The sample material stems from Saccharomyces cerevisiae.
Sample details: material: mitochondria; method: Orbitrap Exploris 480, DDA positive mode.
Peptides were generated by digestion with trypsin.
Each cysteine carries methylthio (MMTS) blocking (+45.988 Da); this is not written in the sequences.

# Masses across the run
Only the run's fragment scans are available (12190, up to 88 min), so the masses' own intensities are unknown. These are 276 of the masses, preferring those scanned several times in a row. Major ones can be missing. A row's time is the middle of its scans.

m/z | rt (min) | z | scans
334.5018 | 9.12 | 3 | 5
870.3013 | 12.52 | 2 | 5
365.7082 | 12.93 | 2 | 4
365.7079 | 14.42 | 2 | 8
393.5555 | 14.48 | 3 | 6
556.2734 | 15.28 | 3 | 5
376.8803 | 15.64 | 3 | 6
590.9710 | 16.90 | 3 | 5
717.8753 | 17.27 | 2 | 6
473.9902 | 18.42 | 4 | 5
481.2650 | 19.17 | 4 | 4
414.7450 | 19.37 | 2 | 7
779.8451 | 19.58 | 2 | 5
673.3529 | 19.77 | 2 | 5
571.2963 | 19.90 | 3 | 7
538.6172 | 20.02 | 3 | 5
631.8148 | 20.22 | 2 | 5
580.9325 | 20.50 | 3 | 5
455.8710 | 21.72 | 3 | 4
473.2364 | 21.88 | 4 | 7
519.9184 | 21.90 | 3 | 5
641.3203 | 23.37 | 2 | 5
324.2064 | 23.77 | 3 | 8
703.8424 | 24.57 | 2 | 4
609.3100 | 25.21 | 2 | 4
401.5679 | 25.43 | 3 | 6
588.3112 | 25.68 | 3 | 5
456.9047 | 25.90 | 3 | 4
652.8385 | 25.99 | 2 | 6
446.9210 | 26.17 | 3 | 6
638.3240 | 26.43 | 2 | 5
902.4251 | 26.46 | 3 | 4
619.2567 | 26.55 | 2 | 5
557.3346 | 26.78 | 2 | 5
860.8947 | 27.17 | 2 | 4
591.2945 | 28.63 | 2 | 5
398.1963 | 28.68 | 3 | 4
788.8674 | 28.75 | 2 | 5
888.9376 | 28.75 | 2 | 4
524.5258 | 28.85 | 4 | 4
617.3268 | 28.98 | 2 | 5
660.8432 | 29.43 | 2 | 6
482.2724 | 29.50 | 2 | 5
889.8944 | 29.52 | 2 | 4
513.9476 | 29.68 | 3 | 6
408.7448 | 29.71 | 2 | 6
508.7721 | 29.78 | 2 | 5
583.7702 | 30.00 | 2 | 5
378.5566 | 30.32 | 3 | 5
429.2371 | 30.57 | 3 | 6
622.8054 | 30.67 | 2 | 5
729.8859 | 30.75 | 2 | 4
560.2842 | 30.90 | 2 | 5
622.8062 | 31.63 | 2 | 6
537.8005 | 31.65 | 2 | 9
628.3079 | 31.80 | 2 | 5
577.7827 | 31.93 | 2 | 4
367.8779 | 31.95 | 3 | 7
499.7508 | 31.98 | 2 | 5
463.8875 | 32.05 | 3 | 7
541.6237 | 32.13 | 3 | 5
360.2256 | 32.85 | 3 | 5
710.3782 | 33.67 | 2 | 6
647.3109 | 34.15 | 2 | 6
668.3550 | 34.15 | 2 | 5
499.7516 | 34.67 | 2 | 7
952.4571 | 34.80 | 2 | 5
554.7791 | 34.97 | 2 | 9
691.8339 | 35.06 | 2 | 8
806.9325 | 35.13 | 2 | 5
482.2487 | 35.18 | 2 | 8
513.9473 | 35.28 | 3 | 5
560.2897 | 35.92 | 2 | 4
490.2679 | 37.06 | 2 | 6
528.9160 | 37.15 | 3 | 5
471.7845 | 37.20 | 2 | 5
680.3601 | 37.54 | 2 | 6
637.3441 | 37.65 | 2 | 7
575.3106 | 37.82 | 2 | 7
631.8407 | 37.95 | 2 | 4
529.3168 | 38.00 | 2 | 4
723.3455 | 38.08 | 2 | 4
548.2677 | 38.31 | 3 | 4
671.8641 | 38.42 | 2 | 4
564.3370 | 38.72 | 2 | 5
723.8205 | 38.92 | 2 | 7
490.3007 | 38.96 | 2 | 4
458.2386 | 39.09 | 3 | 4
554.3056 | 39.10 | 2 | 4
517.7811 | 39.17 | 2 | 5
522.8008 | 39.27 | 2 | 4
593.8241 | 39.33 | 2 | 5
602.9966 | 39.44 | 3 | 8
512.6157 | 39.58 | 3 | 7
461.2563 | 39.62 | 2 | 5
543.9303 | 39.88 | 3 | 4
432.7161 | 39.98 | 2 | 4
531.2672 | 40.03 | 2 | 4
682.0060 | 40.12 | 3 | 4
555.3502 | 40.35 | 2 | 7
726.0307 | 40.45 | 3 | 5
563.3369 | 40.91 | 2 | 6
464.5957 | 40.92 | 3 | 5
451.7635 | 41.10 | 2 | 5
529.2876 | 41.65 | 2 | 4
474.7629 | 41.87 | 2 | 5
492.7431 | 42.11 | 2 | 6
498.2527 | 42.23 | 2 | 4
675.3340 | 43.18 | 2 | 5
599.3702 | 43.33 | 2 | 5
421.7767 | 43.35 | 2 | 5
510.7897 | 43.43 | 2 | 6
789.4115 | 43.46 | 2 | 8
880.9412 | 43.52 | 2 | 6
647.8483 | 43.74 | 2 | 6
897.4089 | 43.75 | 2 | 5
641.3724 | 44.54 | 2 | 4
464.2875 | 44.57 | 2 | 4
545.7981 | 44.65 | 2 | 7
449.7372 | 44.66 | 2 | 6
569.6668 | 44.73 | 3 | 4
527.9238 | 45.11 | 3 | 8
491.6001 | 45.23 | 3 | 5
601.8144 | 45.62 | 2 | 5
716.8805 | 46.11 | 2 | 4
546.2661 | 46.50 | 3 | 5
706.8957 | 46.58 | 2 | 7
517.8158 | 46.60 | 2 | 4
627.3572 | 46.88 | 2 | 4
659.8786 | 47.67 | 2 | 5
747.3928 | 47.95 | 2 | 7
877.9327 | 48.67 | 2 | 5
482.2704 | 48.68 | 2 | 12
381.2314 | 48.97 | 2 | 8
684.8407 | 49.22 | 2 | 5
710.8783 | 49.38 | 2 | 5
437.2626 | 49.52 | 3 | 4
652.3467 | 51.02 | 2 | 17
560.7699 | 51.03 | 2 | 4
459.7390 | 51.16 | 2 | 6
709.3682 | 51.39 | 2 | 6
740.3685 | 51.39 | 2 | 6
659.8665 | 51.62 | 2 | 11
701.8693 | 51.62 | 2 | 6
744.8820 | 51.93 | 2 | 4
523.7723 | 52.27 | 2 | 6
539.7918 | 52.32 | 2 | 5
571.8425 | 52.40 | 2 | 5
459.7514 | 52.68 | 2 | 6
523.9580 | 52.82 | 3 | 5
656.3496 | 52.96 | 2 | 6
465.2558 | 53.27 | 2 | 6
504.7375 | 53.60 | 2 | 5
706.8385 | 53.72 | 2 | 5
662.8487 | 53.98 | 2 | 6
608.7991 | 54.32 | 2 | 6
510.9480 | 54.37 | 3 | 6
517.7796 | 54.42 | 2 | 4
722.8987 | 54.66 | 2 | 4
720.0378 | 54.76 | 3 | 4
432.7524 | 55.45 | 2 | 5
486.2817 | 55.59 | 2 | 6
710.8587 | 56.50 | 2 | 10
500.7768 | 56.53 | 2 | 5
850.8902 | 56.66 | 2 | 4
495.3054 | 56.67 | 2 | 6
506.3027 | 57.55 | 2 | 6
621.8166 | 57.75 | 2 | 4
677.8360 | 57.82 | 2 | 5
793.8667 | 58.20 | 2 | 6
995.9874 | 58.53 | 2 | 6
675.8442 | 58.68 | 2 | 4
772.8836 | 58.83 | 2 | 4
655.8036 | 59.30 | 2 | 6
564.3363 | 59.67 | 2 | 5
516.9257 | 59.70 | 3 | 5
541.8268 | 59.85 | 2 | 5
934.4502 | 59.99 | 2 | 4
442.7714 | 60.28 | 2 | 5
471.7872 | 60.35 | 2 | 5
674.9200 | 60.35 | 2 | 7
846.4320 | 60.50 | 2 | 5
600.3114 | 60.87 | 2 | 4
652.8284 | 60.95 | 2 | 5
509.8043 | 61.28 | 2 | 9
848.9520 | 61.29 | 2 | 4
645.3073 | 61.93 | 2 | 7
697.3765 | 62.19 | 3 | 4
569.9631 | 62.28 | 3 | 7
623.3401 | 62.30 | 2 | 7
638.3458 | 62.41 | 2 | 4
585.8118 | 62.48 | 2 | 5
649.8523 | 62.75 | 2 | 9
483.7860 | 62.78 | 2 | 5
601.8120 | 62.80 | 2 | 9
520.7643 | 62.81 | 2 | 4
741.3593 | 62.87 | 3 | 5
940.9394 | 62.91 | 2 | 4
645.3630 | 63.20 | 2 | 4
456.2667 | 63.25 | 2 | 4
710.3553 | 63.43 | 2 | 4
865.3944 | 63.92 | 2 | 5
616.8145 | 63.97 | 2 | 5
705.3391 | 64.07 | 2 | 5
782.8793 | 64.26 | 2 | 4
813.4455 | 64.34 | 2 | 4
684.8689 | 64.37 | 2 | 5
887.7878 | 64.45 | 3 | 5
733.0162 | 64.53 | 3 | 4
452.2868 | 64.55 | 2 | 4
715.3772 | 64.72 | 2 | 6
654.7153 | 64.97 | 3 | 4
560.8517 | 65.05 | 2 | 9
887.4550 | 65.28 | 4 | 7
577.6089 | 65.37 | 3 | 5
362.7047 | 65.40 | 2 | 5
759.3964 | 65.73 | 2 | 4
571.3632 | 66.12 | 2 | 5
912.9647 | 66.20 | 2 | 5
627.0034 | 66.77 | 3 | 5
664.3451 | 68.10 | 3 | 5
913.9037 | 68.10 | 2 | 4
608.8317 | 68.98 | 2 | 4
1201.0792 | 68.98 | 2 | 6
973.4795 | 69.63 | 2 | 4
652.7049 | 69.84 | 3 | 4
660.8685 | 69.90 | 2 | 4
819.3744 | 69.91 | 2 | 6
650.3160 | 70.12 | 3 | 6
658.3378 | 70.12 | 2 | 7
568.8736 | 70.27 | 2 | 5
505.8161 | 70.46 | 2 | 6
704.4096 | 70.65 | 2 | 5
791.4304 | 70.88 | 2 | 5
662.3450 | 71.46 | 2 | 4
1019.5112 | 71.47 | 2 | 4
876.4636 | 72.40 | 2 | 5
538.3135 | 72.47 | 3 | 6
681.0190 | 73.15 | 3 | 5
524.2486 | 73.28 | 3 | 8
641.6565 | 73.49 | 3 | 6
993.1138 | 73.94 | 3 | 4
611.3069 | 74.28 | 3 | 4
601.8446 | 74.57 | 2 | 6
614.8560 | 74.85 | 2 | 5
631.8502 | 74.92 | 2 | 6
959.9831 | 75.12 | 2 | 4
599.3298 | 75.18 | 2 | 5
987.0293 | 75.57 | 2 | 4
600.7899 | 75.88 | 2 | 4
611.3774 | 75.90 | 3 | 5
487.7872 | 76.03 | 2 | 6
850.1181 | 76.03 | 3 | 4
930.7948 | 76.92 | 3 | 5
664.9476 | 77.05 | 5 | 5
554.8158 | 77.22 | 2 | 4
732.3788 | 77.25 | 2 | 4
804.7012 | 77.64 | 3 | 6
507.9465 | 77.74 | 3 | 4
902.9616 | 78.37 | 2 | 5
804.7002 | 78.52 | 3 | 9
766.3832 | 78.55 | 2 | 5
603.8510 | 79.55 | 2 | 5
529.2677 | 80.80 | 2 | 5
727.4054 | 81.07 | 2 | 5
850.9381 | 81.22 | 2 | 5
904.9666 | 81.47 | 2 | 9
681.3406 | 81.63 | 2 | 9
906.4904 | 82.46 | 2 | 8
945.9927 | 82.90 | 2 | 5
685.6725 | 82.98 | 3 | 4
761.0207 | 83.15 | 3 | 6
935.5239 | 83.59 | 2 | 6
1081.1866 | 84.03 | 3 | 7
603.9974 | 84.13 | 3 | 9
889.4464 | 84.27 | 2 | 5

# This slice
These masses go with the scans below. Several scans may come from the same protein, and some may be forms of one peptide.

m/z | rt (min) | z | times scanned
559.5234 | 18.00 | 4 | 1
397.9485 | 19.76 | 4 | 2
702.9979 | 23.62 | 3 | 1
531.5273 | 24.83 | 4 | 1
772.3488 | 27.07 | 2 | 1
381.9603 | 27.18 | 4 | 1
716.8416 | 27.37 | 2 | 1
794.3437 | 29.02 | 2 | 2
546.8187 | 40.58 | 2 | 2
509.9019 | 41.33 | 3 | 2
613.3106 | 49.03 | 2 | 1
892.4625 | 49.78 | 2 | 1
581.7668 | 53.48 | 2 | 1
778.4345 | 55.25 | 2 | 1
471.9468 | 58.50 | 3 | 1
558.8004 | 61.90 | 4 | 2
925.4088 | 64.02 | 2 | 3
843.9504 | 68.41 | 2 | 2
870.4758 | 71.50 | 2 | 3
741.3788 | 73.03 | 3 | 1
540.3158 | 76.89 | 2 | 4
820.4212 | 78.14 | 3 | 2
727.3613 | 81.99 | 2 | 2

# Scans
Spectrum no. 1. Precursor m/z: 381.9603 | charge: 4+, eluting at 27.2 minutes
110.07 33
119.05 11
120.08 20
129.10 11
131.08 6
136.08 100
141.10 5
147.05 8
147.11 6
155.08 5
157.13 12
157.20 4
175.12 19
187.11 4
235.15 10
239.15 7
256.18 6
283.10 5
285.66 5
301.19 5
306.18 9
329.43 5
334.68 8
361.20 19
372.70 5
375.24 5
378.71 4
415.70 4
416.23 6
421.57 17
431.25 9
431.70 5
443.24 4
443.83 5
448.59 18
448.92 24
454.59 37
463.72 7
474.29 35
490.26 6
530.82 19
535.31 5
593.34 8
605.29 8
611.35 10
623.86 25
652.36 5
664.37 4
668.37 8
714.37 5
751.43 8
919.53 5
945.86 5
First choice: YVRPLNNGHLWR - 99%
Source protein: Large ribosomal subunit protein uL16m (MRPL16, P38064)
Identified fragments: 110.07 (H immonium) | 136.08 (Y immonium) | 175.12 (y1) | 235.15 (a2) | 256.18 (int VR) | 306.18 (y4^2) | 334.68 (y5^2) | 361.20 (y2) | 421.57 (y10^3) | 454.59 (y11^3) | 474.29 (y3) | 611.35 (y4) | 668.37 (y5)

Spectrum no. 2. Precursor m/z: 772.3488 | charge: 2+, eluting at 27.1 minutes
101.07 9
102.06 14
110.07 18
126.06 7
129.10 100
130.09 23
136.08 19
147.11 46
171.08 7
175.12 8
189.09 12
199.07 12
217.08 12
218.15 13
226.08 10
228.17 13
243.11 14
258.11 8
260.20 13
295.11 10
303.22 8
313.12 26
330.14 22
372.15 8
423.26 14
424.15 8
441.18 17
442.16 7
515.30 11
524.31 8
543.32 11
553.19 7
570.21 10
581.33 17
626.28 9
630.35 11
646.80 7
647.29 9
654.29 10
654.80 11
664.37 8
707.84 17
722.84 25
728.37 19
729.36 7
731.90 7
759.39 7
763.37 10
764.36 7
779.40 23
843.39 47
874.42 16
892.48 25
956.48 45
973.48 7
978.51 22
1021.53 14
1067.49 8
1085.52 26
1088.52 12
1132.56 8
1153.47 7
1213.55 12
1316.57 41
First choice: ESNQELDM(ox)GTYIK - 99%
Source protein: Mitochondrial inner membrane i-AAA protease supercomplex subunit MGR3 (MGR3, Q04472)
Identified fragments: 101.07 (Q immonium) | 102.06 (a1) | 129.10 (y1-H2O) | 130.09 (y1-NH3) | 136.08 (Y immonium) | 147.11 (y1) | 189.09 (a2) | 199.07 (b2-H2O) | 217.08 (b2) | 243.11 (int NQ) | 258.11 (int QE) | 260.20 (y2) | 313.12 (b3-H2O) | 330.14 (int SNQ) | 372.15 (int NQE) | 423.26 (y3) | 441.18 (b4-H2O) | 442.16 (b4-NH3) | 524.31 (y4) | 570.21 (b5-H2O) | 581.33 (y5) | 664.37 (y6-CH4SO) | 707.84 (y12^2) | 728.37 (y6) | 779.40 (y7-CH4SO) | 843.39 (y7) | 892.48 (y8-CH4SO) | 956.48 (y8) | 1021.53 (y9-CH4SO) | 1085.52 (y9)

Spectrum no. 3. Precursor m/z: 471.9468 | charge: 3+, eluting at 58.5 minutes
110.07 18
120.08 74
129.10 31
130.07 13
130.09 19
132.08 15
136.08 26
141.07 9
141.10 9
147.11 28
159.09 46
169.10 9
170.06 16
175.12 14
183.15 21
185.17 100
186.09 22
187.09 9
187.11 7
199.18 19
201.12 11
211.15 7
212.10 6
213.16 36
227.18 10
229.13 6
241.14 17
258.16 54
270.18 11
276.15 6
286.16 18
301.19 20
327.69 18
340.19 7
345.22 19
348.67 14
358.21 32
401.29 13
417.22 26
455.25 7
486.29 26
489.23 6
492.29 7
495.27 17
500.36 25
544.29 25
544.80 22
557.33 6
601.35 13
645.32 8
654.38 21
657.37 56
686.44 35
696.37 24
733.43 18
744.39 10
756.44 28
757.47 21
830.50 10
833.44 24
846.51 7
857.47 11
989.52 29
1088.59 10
First choice: VLIVGVHGFFPTK - 99%
Source protein: Uncharacterized protein YML020W (YML020W, Q03722)
Identified fragments: 110.07 (H immonium) | 120.08 (F immonium) | 129.10 (y1-H2O) | 130.09 (y1-NH3) | 147.11 (y1) | 185.17 (a2) | 213.16 (b2) | 270.18 (int IVG) | 345.22 (y3) | 417.22 (y7^2) | 489.23 (int HGFF) | 492.29 (y4) | 495.27 (y9^2) | 544.80 (y10^2) | 601.35 (y11^2) | 696.37 (y6) | 757.47 (b8-H2O) | 833.44 (y7) | 989.52 (y9) | 1088.59 (y10)
Probably mixed in: WVIWGPGK (2+, m/z 471.76): 286.16 (b2) | 301.19 (y3) | 358.21 (y4) | 544.29 (y5) | 657.37 (y6) | 756.44 (y7)

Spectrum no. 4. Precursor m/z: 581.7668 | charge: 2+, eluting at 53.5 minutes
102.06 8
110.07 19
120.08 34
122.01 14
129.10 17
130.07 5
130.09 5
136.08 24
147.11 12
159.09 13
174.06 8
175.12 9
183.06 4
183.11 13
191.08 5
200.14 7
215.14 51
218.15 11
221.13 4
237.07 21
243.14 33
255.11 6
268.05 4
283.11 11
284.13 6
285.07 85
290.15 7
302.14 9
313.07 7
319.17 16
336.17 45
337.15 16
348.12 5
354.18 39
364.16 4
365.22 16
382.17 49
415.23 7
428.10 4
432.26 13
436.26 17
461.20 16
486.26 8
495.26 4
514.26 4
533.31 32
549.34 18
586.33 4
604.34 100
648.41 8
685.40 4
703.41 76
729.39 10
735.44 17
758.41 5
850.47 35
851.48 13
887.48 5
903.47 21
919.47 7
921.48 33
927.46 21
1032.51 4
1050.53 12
First choice: CYDSVIAFAK - 99%
Source protein: Mitochondrial inner membrane i-AAA protease supercomplex subunit MGR3 (MGR3, Q04472)
Identified fragments: 120.08 (F immonium) | 122.01 (a1) | 129.10 (y1-H2O) | 130.09 (y1-NH3) | 136.08 (Y immonium) | 147.11 (y1) | 200.14 (y2-H2O) | 218.15 (y2) | 285.07 (a2) | 290.15 (int AFA) | 313.07 (b2) | 365.22 (y3) | 428.10 (b3) | 436.26 (y4) | 549.34 (y5) | 648.41 (y6) | 735.44 (y7) | 850.47 (y8)

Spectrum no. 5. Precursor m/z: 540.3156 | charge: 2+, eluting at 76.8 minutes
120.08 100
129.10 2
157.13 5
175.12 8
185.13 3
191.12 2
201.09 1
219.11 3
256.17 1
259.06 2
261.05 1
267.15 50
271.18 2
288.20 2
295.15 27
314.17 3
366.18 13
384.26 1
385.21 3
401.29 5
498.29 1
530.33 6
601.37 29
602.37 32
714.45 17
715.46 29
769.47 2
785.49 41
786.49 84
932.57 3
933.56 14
First choice: FFAIAEIIR - 99%
Source protein: Small ribosomal subunit protein uS17m (MRPS17, Q03246)
Identified fragments: 120.08 (F immonium) | 157.13 (int AI-CO) | 175.12 (y1) | 185.13 (int AI) | 191.12 (int FA-CO) | 201.09 (int AE) | 219.11 (int FA) | 256.17 (int AIA) | 267.15 (a2) | 271.18 (y2-NH3) | 288.20 (y2) | 295.15 (b2) | 314.17 (int IAE) | 366.18 (b3) | 384.26 (y3-NH3) | 385.21 (int AIAE) | 401.29 (y3) | 530.33 (y4) | 601.37 (y5) | 714.45 (y6) | 785.49 (y7) | 932.57 (y8)

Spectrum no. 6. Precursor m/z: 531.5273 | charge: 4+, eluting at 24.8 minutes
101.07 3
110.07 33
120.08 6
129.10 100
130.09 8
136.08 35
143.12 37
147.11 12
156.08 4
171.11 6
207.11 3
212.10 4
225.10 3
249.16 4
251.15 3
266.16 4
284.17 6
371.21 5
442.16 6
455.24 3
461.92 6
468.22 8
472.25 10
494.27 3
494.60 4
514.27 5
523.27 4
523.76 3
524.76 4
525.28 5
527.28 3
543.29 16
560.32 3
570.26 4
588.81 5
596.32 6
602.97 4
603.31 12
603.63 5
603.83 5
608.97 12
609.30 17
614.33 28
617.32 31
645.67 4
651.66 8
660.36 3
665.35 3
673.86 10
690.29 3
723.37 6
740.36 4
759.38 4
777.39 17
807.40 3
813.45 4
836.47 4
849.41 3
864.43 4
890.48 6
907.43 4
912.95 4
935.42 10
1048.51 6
First choice: GLKPNDDDKLHLYAATSHK - 99%
Source protein: Long-chain-fatty-acid--CoA ligase 1 (FAA1, P30624)
Identified fragments: 110.07 (H immonium) | 129.10 (y1-H2O) | 130.09 (y1-NH3) | 136.08 (Y immonium) | 143.12 (a2) | 147.11 (y1) | 171.11 (b2) | 212.10 (int PN) | 225.10 (int SH) | 251.15 (int LH) | 266.16 (y2-H2O) | 284.17 (y2) | 371.21 (y3) | 442.16 (int PNDD) | 461.92 (y12^3) | 472.25 (y4) | 494.27 (int DKLH) | 514.27 (y9^2) | 525.28 (y5-H2O) | 527.28 (p-NH3^4) | 543.29 (y5) | 596.32 (y6-H2O) | 608.97 (y16^3) | 609.30 (y16^3 M+1) | 614.33 (y6) | 617.32 (b11^2) | 651.66 (y17^3) | 665.35 (b12-NH3^2) | 673.86 (b12^2) | 740.36 (b7) | 759.38 (y7-H2O) | 777.39 (y7) | 807.40 (y14^2) | 864.43 (y15^2) | 890.48 (y8) | 912.95 (y16^2)

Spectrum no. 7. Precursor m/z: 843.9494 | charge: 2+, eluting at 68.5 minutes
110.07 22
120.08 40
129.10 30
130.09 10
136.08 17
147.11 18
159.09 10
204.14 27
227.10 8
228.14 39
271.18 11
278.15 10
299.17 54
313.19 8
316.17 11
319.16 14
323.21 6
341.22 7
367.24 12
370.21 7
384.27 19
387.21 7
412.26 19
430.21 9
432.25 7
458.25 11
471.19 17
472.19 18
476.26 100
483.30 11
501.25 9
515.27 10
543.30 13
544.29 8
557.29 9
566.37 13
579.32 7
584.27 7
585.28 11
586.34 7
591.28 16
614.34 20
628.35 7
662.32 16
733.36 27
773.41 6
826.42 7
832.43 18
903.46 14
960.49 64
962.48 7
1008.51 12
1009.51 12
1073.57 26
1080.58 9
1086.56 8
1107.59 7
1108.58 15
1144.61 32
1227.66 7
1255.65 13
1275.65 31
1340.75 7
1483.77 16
First choice: AGVAIMALGAVAADPTMK - 99%
Source protein: Glycerol-3-phosphate O-acyltransferase 2 (GPT2, P36148)
Identified fragments: 129.10 (y1-H2O) | 130.09 (y1-NH3) | 147.11 (y1) | 228.14 (b3) | 271.18 (a4) | 278.15 (y2) | 299.17 (b4) | 316.17 (int AIM) | 341.22 (int GVAI) | 387.21 (int AIMA) | 412.26 (b5) | 458.25 (y4-H2O) | 476.26 (y4) | 543.30 (b6) | 586.34 (a7) | 591.28 (y5) | 614.34 (b7) | 662.32 (y6) | 733.36 (y7) | 832.43 (y8) | 903.46 (y9) | 960.49 (y10) | 1073.57 (y11) | 1144.61 (y12) | 1275.65 (y13)

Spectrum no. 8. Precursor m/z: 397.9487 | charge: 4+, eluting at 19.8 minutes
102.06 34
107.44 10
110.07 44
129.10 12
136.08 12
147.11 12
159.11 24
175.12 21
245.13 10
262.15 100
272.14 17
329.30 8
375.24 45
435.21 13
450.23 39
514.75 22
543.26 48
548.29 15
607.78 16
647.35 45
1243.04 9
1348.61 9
First choice: RDYLVHDEGEISR - 99%
Source protein: Small ribosomal subunit protein uS17m (MRPS17, Q03246)
Identified fragments: 102.06 (E immonium) | 110.07 (H immonium) | 136.08 (Y immonium) | 175.12 (y1) | 245.13 (y2-NH3) | 262.15 (y2) | 272.14 (b2) | 375.24 (y3) | 435.21 (b3) | 450.23 (b7^2) | 514.75 (b8^2) | 543.26 (b9^2) | 548.29 (b4) | 607.78 (b10^2) | 647.35 (b5)

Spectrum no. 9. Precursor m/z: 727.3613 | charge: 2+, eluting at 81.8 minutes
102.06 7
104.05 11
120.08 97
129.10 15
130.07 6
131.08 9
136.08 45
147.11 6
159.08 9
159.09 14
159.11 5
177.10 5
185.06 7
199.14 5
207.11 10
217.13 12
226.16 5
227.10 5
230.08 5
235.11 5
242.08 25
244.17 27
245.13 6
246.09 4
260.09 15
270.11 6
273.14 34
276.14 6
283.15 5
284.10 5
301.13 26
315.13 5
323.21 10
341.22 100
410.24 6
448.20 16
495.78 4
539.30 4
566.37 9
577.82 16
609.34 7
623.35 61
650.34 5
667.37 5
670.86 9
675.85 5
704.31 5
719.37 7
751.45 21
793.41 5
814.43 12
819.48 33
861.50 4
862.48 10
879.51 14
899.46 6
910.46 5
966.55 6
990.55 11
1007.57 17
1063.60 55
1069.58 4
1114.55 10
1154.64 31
First choice: DSGMPFPISYLAR - 90%
Source protein: Glutathione S-transferase 1 (GTT1, P40582)
Identified fragments: 104.05 (M immonium) | 120.08 (F immonium) | 136.08 (Y immonium) | 185.06 (b2-H2O) | 242.08 (b3-H2O) | 260.09 (b3) | 410.24 (y7^2) | 609.34 (y5) | 819.48 (y7) | 966.55 (y8) | 1063.60 (y9)

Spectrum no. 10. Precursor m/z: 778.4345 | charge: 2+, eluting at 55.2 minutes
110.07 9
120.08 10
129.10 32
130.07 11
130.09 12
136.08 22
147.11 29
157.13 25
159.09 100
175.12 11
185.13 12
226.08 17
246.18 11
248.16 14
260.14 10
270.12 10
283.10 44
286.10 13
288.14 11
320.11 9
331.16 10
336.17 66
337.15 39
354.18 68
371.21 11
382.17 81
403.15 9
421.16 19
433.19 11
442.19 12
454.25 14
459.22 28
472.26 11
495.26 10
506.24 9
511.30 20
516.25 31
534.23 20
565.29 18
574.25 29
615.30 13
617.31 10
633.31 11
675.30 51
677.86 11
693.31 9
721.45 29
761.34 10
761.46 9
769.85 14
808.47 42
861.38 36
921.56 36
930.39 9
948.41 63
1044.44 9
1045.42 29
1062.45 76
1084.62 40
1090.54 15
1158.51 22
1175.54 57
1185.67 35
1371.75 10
First choice: AIWTYISPIHVQK - 98%
Source protein: Small ribosomal subunit protein mS27 (MRP13, P12686)
Identified fragments: 110.07 (H immonium) | 129.10 (y1-H2O) | 130.09 (y1-NH3) | 136.08 (Y immonium) | 147.11 (y1) | 157.13 (a2) | 159.09 (W immonium) | 185.13 (b2) | 371.21 (b3) | 454.25 (b4-H2O) | 472.26 (b4) | 511.30 (y4) | 617.31 (b5-H2O) | 677.86 (y11-NH3^2) | 808.47 (y7) | 921.56 (y8) | 1084.62 (y9) | 1185.67 (y10) | 1371.75 (y11)

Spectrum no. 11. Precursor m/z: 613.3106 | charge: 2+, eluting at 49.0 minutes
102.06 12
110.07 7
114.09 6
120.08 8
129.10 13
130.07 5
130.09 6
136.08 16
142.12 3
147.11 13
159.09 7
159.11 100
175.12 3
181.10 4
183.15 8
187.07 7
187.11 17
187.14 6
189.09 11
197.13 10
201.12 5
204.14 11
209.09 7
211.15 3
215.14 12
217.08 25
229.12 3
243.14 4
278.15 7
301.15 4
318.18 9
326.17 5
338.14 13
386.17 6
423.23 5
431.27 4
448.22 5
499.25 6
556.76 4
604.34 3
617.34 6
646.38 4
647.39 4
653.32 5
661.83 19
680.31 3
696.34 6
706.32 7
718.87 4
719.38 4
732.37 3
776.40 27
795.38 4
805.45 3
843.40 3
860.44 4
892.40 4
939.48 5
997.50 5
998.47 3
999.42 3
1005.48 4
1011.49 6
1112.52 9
First choice: ITSEVTFWDK - 99%
Source protein: Signal peptidase complex subunit 3 (SPC3, Q12133)
Identified fragments: 102.06 (E immonium) | 120.08 (F immonium) | 129.10 (y1-H2O) | 130.09 (y1-NH3) | 147.11 (y1) | 159.09 (W immonium) | 187.14 (a2) | 197.13 (b2-H2O) | 215.14 (b2) | 448.22 (y3) | 696.34 (y5) | 1011.49 (y8)

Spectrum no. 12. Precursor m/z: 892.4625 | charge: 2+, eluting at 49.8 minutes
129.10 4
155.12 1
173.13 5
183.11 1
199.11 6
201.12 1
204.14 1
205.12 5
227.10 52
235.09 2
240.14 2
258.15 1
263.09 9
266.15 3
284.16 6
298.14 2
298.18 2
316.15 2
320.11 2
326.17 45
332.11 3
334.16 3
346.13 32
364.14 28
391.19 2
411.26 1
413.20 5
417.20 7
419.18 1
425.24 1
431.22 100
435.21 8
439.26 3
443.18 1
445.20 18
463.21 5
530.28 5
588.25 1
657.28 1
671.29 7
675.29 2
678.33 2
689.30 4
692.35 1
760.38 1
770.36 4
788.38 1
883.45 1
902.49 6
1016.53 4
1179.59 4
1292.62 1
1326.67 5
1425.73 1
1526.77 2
First choice: KETVFYNPIQQFNR - 90%
Source protein: tRNA (guanine(26)-N(2))-dimethyltransferase, mitochondrial (TRM1, P15565)
Identified fragments: 240.14 (b2-H2O) | 258.15 (b2) | 692.35 (y5) | 902.49 (y7) | 1016.53 (y8) | 1179.59 (y9) | 1326.67 (y10) | 1425.73 (y11) | 1526.77 (y12)

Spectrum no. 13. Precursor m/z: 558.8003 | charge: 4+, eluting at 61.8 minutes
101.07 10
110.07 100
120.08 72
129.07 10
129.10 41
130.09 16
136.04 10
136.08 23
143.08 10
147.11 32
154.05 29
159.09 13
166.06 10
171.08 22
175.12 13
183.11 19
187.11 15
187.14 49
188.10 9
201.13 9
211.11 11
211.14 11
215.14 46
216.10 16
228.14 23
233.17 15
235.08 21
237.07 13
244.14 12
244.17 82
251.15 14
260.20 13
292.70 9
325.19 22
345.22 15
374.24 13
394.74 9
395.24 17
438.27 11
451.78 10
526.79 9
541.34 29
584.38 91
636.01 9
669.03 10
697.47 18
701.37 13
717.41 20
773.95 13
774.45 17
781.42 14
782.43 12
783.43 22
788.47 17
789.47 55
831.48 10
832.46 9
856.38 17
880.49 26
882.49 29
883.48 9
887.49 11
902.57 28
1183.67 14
First choice: INTNQDIHLDSFHLPLNLK - 99%
Source protein: Serine/threonine-protein kinase YPK2/YKR2 (YPK2, P18961)
Identified fragments: 101.07 (Q immonium) | 110.07 (H immonium) | 120.08 (F immonium) | 129.10 (y1-H2O) | 130.09 (y1-NH3) | 147.11 (y1) | 211.11 (b2-NH3) | 228.14 (b2) | 244.17 (y4^2) | 260.20 (y2) | 292.70 (y5^2) | 325.19 (int PLN) | 374.24 (y3) | 438.27 (int LPLN) | 584.38 (y5) | 669.03 (y17^3) | 697.47 (y6) | 717.41 (y12^2) | 773.95 (y13^2) | 774.45 (y13^2 M+1) | 831.48 (y14^2) | 1183.67 (y10)

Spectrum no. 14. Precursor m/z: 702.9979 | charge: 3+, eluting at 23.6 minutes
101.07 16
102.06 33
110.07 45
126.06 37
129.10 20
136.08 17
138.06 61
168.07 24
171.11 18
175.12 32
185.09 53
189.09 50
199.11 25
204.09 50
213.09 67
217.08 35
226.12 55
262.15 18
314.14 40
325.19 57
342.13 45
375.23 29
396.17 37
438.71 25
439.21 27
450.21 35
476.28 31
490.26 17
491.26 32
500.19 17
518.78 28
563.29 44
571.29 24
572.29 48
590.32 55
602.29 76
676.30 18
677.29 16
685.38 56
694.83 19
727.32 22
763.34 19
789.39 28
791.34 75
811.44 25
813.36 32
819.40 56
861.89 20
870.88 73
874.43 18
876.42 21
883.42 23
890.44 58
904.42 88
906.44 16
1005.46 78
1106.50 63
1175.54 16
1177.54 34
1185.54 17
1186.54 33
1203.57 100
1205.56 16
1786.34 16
First choice: DPEPTHNIPTDADNNTLSR - 99%
Source protein: Uncharacterized protein YML020W (YML020W, Q03722)
Identified fragments: 102.06 (E immonium) | 110.07 (H immonium) | 171.11 (int PT-CO) | 175.12 (y1) | 185.09 (a2) | 189.09 (int TD-CO) | 199.11 (int PT) | 213.09 (b2) | 217.08 (int TD) | 262.15 (y2) | 314.14 (a3) | 325.19 (int NIP) | 342.13 (b3) | 375.23 (y3) | 396.17 (b7^2) | 450.21 (int PTHN) | 476.28 (y4) | 563.29 (int PTHNI) | 590.32 (y5) | 602.29 (y11^2) | 676.30 (int PEPTHN) | 677.29 (b6) | 763.34 (a7) | 791.34 (b7) | 819.40 (y7) | 874.43 (y16-H2O^2) | 876.42 (a8) | 883.42 (y16^2) | 890.44 (y8) | 904.42 (b8) | 1005.46 (y9) | 1106.50 (y10) | 1185.54 (y11-H2O) | 1186.54 (y11-NH3) | 1203.57 (y11)

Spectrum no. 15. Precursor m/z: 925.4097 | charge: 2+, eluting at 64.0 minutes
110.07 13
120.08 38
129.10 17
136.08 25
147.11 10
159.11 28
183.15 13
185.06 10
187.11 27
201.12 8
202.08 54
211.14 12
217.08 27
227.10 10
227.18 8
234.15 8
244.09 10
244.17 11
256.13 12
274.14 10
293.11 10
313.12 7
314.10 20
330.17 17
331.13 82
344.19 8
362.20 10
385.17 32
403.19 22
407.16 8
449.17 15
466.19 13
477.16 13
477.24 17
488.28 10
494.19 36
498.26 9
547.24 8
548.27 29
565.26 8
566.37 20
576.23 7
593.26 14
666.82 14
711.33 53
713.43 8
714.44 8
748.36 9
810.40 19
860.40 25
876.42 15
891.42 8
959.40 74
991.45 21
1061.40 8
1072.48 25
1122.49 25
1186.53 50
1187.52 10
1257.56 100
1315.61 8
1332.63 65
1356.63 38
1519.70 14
First choice: SNEYVANICVYADQSK - 99%
Source protein: Long-chain-fatty-acid--CoA ligase 1 (FAA1, P30624)
Identified fragments: 129.10 (y1-H2O) | 136.08 (Y immonium) | 147.11 (y1) | 185.06 (b2-NH3) | 202.08 (b2) | 234.15 (y2) | 244.09 (int NE) | 293.11 (int EY) | 313.12 (b3-H2O) | 314.10 (b3-NH3) | 331.13 (b3) | 344.19 (y3-H2O) | 362.20 (y3) | 407.16 (int NEY) | 466.19 (a4) | 477.16 (b4-NH3) | 477.24 (y4) | 494.19 (b4) | 548.27 (y5) | 576.23 (b5-NH3) | 593.26 (b5) | 711.33 (y6) | 810.40 (y7) | 891.42 (b8) | 959.40 (y8) | 1072.48 (y9) | 1186.53 (y10) | 1257.56 (y11) | 1356.63 (y12) | 1519.70 (y13)

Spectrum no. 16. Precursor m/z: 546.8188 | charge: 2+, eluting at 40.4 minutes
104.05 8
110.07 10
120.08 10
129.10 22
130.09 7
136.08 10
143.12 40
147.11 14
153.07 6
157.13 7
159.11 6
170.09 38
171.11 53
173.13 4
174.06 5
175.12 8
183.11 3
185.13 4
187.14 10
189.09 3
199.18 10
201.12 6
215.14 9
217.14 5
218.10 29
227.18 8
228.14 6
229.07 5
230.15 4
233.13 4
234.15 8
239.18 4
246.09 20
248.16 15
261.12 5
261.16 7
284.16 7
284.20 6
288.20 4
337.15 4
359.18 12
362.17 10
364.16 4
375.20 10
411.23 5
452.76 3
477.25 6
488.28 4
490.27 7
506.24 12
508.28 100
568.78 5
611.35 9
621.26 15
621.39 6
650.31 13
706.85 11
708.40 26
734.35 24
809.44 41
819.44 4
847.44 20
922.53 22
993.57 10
First choice: VALTSIPYTK - 99%
Source protein: Small ribosomal subunit protein uS8m (MRPS8, Q03799)
Identified fragments: 129.10 (y1-H2O) | 130.09 (y1-NH3) | 136.08 (Y immonium) | 143.12 (a2) | 147.11 (y1) | 157.13 (int AL-CO) | 171.11 (b2) | 173.13 (int SI-CO) | 183.11 (int SI-H2O) | 185.13 (int AL) | 187.14 (int LT-CO) | 189.09 (int TS) | 201.12 (int SI) | 215.14 (int LT) | 230.15 (y2-H2O) | 233.13 (int PY-CO) | 248.16 (y2) | 261.12 (int PY) | 284.20 (b3) | 362.17 (int PYT) | 411.23 (y3) | 452.76 (y8-H2O^2) | 488.28 (y9-H2O^2) | 490.27 (y4-H2O) | 508.28 (y4) | 708.40 (y6) | 809.44 (y7) | 922.53 (y8) | 993.57 (y9)
Probably mixed in: NMLLDMNNK (2+, m/z 546.76): 246.09 (b2) | 261.16 (y2) | 359.18 (b3) | 375.20 (y3) | 506.24 (y4) | 734.35 (y6) | 847.44 (y7)

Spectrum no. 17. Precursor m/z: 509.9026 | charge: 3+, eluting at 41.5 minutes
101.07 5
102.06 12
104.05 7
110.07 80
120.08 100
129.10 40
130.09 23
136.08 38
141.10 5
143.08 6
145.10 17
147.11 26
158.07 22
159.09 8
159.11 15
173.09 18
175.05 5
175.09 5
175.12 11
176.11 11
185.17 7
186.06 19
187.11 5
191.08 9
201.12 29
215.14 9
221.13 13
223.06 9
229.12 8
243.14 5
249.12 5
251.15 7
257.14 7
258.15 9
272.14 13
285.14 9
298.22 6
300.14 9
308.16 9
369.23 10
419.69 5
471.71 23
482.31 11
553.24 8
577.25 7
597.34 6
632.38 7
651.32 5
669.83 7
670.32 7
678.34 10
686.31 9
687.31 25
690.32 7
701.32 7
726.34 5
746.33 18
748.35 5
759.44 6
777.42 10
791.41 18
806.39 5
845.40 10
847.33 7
First choice: HFYELHDYFEK - 99%
Source protein: Carboxypeptidase S (CPS1, P27614)
Identified fragments: 102.06 (E immonium) | 110.07 (H immonium) | 120.08 (F immonium) | 129.10 (y1-H2O) | 130.09 (y1-NH3) | 136.08 (Y immonium) | 147.11 (y1) | 215.14 (int EL-CO) | 243.14 (int EL) | 251.15 (int LH) | 257.14 (a2) | 258.15 (y2-H2O) | 285.14 (b2) | 419.69 (y6^2) | 471.71 (b7^2) | 553.24 (b8^2) | 577.25 (b4) | 687.31 (y10-NH3^2) | 690.32 (b5) | 701.32 (y5)

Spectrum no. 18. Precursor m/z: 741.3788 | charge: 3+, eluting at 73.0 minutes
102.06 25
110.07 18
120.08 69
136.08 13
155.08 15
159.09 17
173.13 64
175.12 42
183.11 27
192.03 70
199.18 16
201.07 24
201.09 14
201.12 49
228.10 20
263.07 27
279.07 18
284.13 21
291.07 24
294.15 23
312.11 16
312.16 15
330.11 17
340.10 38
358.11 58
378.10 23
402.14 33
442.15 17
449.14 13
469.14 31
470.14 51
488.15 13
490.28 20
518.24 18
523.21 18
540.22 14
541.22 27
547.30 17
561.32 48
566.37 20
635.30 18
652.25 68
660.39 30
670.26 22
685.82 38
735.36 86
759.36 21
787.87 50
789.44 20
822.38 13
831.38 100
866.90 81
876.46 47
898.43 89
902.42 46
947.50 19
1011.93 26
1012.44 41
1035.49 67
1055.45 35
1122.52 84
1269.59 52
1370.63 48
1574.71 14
First choice: LLSSGILTSSSNDASEVAAIMR - 90%
Source protein: Serine/threonine-protein kinase YPK2/YKR2 (YPK2, P18961)
Identified fragments: 102.06 (E immonium) | 175.12 (y1) | 199.18 (a2) | 490.28 (y4) | 561.32 (y5) | 660.39 (y6) | 789.44 (y7) | 876.46 (y8) | 947.50 (y9)

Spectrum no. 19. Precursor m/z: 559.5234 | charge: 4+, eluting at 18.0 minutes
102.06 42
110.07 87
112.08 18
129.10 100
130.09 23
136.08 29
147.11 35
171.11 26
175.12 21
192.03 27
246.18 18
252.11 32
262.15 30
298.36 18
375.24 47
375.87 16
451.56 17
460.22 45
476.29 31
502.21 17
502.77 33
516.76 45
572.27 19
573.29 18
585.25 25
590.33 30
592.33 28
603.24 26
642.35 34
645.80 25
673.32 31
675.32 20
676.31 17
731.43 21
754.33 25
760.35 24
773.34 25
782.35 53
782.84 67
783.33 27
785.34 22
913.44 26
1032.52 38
Relative to scan 14, the neutral mass is about 128.09 Da heavier. Shared peaks include that scan's y1, y2, y3, y4 and y5. Moved by the same mass, divided by the ion's charge: that scan's b7^2 to 460.22 (b8^2 here), b8 to 1032.52 (b9 here).
First choice: KDPEPTHNIPTDADNNTLSR - 90%
Source protein: Uncharacterized protein YML020W (YML020W, Q03722)
Identified fragments: 102.06 (E immonium) | 110.07 (H immonium) | 175.12 (y1) | 262.15 (y2) | 375.24 (y3) | 460.22 (b8^2) | 476.29 (y4) | 516.76 (b9^2) | 590.33 (y5) | 673.32 (b12^2) | 1032.52 (b9)

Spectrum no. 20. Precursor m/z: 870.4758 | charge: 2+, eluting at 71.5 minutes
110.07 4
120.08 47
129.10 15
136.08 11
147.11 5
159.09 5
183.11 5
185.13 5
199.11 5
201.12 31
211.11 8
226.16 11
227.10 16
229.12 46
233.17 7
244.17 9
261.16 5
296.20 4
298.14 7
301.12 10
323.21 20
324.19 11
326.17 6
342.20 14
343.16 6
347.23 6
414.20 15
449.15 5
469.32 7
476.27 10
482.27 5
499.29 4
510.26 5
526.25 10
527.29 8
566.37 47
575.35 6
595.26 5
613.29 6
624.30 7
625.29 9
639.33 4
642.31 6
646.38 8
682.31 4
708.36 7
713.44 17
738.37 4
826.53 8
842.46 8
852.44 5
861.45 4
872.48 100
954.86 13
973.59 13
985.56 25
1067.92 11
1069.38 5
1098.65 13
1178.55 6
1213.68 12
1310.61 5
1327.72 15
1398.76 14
First choice: EVIANDLLPEAVESIK - 99%
Source protein: tRNA (guanine(26)-N(2))-dimethyltransferase, mitochondrial (TRM1, P15565)
Identified fragments: 129.10 (y1-H2O) | 147.11 (y1) | 185.13 (int IA) | 199.11 (int PE-CO) | 201.12 (a2) | 211.11 (b2-H2O) | 227.10 (int PE) | 229.12 (b2) | 298.14 (int PEA) | 301.12 (int AND) | 324.19 (b3-H2O) | 342.20 (b3) | 343.16 (int NDL) | 347.23 (y3) | 414.20 (int IAND) | 476.27 (y4) | 499.29 (a5) | 510.26 (b5-NH3) | 526.25 (int PEAVE) | 527.29 (b5) | 575.35 (y5) | 613.29 (int PEAVES) | 624.30 (b6-H2O) | 625.29 (b6-NH3) | 642.31 (b6) | 646.38 (y6) | 738.37 (b7-NH3) | 872.48 (y8) | 985.56 (y9) | 1098.65 (y10) | 1213.68 (y11) | 1327.72 (y12) | 1398.76 (y13)

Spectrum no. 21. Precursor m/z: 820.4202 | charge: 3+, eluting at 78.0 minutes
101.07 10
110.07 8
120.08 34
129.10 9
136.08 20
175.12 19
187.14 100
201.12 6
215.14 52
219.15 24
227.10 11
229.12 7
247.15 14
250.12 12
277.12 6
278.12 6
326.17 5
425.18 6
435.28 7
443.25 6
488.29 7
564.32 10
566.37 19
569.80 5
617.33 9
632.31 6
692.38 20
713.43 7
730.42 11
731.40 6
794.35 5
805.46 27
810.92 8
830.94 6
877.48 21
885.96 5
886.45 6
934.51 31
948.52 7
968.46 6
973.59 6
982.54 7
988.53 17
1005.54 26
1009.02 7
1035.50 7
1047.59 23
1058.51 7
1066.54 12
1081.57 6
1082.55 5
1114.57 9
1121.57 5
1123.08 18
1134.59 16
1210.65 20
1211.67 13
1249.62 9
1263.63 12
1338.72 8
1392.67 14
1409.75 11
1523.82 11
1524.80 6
First choice: TLLDIDQHNAQYLELQEFIR - 99%
Source protein: Small ribosomal subunit protein mS27 (MRP13, P12686)
Identified fragments: 101.07 (Q immonium) | 110.07 (H immonium) | 120.08 (F immonium) | 136.08 (Y immonium) | 175.12 (y1) | 187.14 (a2) | 201.12 (int LD-CO) | 215.14 (b2) | 229.12 (int LD) | 277.12 (int EF) | 435.28 (y3) | 443.25 (b4) | 564.32 (y4) | 692.38 (y5) | 805.46 (y6) | 830.94 (y13^2) | 885.96 (y14-H2O^2) | 886.45 (y14-NH3^2) | 934.51 (y7) | 1009.02 (y16^2) | 1047.59 (y8) | 1066.54 (y17^2) | 1114.57 (y18-NH3^2) | 1121.57 (b10) | 1123.08 (y18^2) | 1210.65 (y9) | 1249.62 (b11) | 1338.72 (y10) | 1409.75 (y11)

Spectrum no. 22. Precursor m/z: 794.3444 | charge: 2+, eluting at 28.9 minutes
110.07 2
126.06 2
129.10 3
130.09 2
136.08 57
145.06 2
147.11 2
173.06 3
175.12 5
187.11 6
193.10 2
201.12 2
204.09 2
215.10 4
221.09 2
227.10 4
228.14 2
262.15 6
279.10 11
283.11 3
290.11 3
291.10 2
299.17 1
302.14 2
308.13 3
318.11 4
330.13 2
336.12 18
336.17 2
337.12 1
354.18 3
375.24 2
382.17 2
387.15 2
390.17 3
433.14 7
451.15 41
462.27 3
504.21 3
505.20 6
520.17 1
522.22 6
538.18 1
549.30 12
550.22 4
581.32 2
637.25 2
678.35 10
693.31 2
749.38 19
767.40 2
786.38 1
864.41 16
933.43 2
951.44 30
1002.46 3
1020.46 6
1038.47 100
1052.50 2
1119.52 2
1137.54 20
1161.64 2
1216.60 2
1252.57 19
First choice: DGYDVSSDAESSISR - 99%
Source protein: Glycerol-3-phosphate O-acyltransferase 2 (GPT2, P36148)
Identified fragments: 136.08 (Y immonium) | 145.06 (a2) | 173.06 (b2) | 175.12 (y1) | 187.11 (int VS) | 193.10 (int GY-CO) | 201.12 (int SI) | 215.10 (int DV) | 221.09 (int GY) | 262.15 (y2) | 279.10 (int YD) | 302.14 (int DVS) | 308.13 (a3) | 318.11 (b3-H2O) | 336.12 (b3) | 375.24 (y3) | 433.14 (b4-H2O) | 451.15 (b4) | 462.27 (y4) | 522.22 (a5) | 549.30 (y5) | 550.22 (b5) | 637.25 (b6) | 678.35 (y6) | 749.38 (y7) | 864.41 (y8) | 933.43 (y9-H2O) | 951.44 (y9) | 1020.46 (y10-H2O) | 1038.47 (y10) | 1137.54 (y11) | 1252.57 (y12)

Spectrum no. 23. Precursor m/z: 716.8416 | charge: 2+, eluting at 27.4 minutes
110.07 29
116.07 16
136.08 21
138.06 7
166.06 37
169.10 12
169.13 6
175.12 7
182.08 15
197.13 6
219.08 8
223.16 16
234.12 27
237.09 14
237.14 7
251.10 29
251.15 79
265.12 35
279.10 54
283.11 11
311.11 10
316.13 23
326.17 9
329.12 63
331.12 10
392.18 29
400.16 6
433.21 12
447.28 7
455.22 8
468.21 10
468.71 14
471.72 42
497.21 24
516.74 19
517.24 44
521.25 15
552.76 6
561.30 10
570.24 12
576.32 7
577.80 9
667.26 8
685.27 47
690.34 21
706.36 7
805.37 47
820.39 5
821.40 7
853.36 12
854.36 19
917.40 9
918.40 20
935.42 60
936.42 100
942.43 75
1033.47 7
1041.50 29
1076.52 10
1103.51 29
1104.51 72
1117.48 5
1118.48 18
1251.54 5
First choice: DYLVHDEGEISR - 99%
Source protein: Small ribosomal subunit protein uS17m (MRPS17, Q03246)
Identified fragments: 110.07 (H immonium) | 136.08 (Y immonium) | 175.12 (y1) | 251.10 (a2) | 279.10 (b2) | 392.18 (b3) | 471.72 (y8^2) | 521.25 (y9^2) | 561.30 (y5) | 577.80 (y10^2) | 690.34 (y6) | 805.37 (y7) | 942.43 (y8) | 1041.50 (y9)

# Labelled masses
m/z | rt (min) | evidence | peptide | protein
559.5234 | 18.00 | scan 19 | KDPEPTHNIPTDADNNTLSR | YML020W
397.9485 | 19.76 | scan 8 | RDYLVHDEGEISR | MRPS17
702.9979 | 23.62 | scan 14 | DPEPTHNIPTDADNNTLSR | YML020W
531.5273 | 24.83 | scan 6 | GLKPNDDDKLHLYAATSHK | FAA1
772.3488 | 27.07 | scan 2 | ESNQELDM(ox)GTYIK | MGR3
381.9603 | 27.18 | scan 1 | YVRPLNNGHLWR | MRPL16
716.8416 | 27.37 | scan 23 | DYLVHDEGEISR | MRPS17
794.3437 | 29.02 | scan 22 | DGYDVSSDAESSISR | GPT2
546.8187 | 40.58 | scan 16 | VALTSIPYTK | MRPS8
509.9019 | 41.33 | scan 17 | HFYELHDYFEK | CPS1
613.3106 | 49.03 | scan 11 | ITSEVTFWDK | SPC3
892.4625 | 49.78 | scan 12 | KETVFYNPIQQFNR | TRM1
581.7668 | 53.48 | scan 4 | CYDSVIAFAK | MGR3
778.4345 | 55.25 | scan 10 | AIWTYISPIHVQK | MRP13
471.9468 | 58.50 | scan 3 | VLIVGVHGFFPTK | YML020W
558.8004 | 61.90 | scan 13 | INTNQDIHLDSFHLPLNLK | YPK2
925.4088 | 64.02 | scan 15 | SNEYVANICVYADQSK | FAA1
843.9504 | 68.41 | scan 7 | AGVAIMALGAVAADPTMK | GPT2
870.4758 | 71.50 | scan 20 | EVIANDLLPEAVESIK | TRM1
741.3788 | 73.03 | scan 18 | LLSSGILTSSSNDASEVAAIMR | YPK2
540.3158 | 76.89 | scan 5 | FFAIAEIIR | MRPS17
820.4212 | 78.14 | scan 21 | TLLDIDQHNAQYLELQEFIR | MRP13
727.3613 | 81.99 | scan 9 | DSGMPFPISYLAR | GTT1

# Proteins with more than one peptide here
- Scans 2 and 4: 2 peptides of Mitochondrial inner membrane i-AAA protease supercomplex subunit MGR3 (MGR3, Q04472). These scans cover residues 378-390 and 409-418 of its 501 residues.
- Scans 3, 14 and 19: 3 peptides of Uncharacterized protein YML020W (YML020W, Q03722). These scans cover residues 132-151 and 294-306 of its 664 residues.
- Scans 5, 8 and 23: 3 peptides of Small ribosomal subunit protein uS17m (MRPS17, Q03246). These scans cover residues 41-53 and 71-79 of its 237 residues.
- Scans 6 and 15: 2 peptides of Long-chain-fatty-acid--CoA ligase 1 (FAA1, P30624). These scans cover residues 120-138 and 577-592 of its 700 residues.
- Scans 7 and 22: 2 peptides of Glycerol-3-phosphate O-acyltransferase 2 (GPT2, P36148). These scans cover residues 274-291 and 626-640 of its 743 residues.
- Scans 10 and 21: 2 peptides of Small ribosomal subunit protein mS27 (MRP13, P12686). These scans cover residues 132-144 and 283-302 of its 339 residues.
- Scans 12 and 20: 2 peptides of tRNA (guanine(26)-N(2))-dimethyltransferase, mitochondrial (TRM1, P15565). These scans cover residues 57-70 and 159-174 of its 570 residues.
- Scans 13 and 18: 2 peptides of Serine/threonine-protein kinase YPK2/YKR2 (YPK2, P18961). These scans cover residues 143-164 and 283-301 of its 677 residues.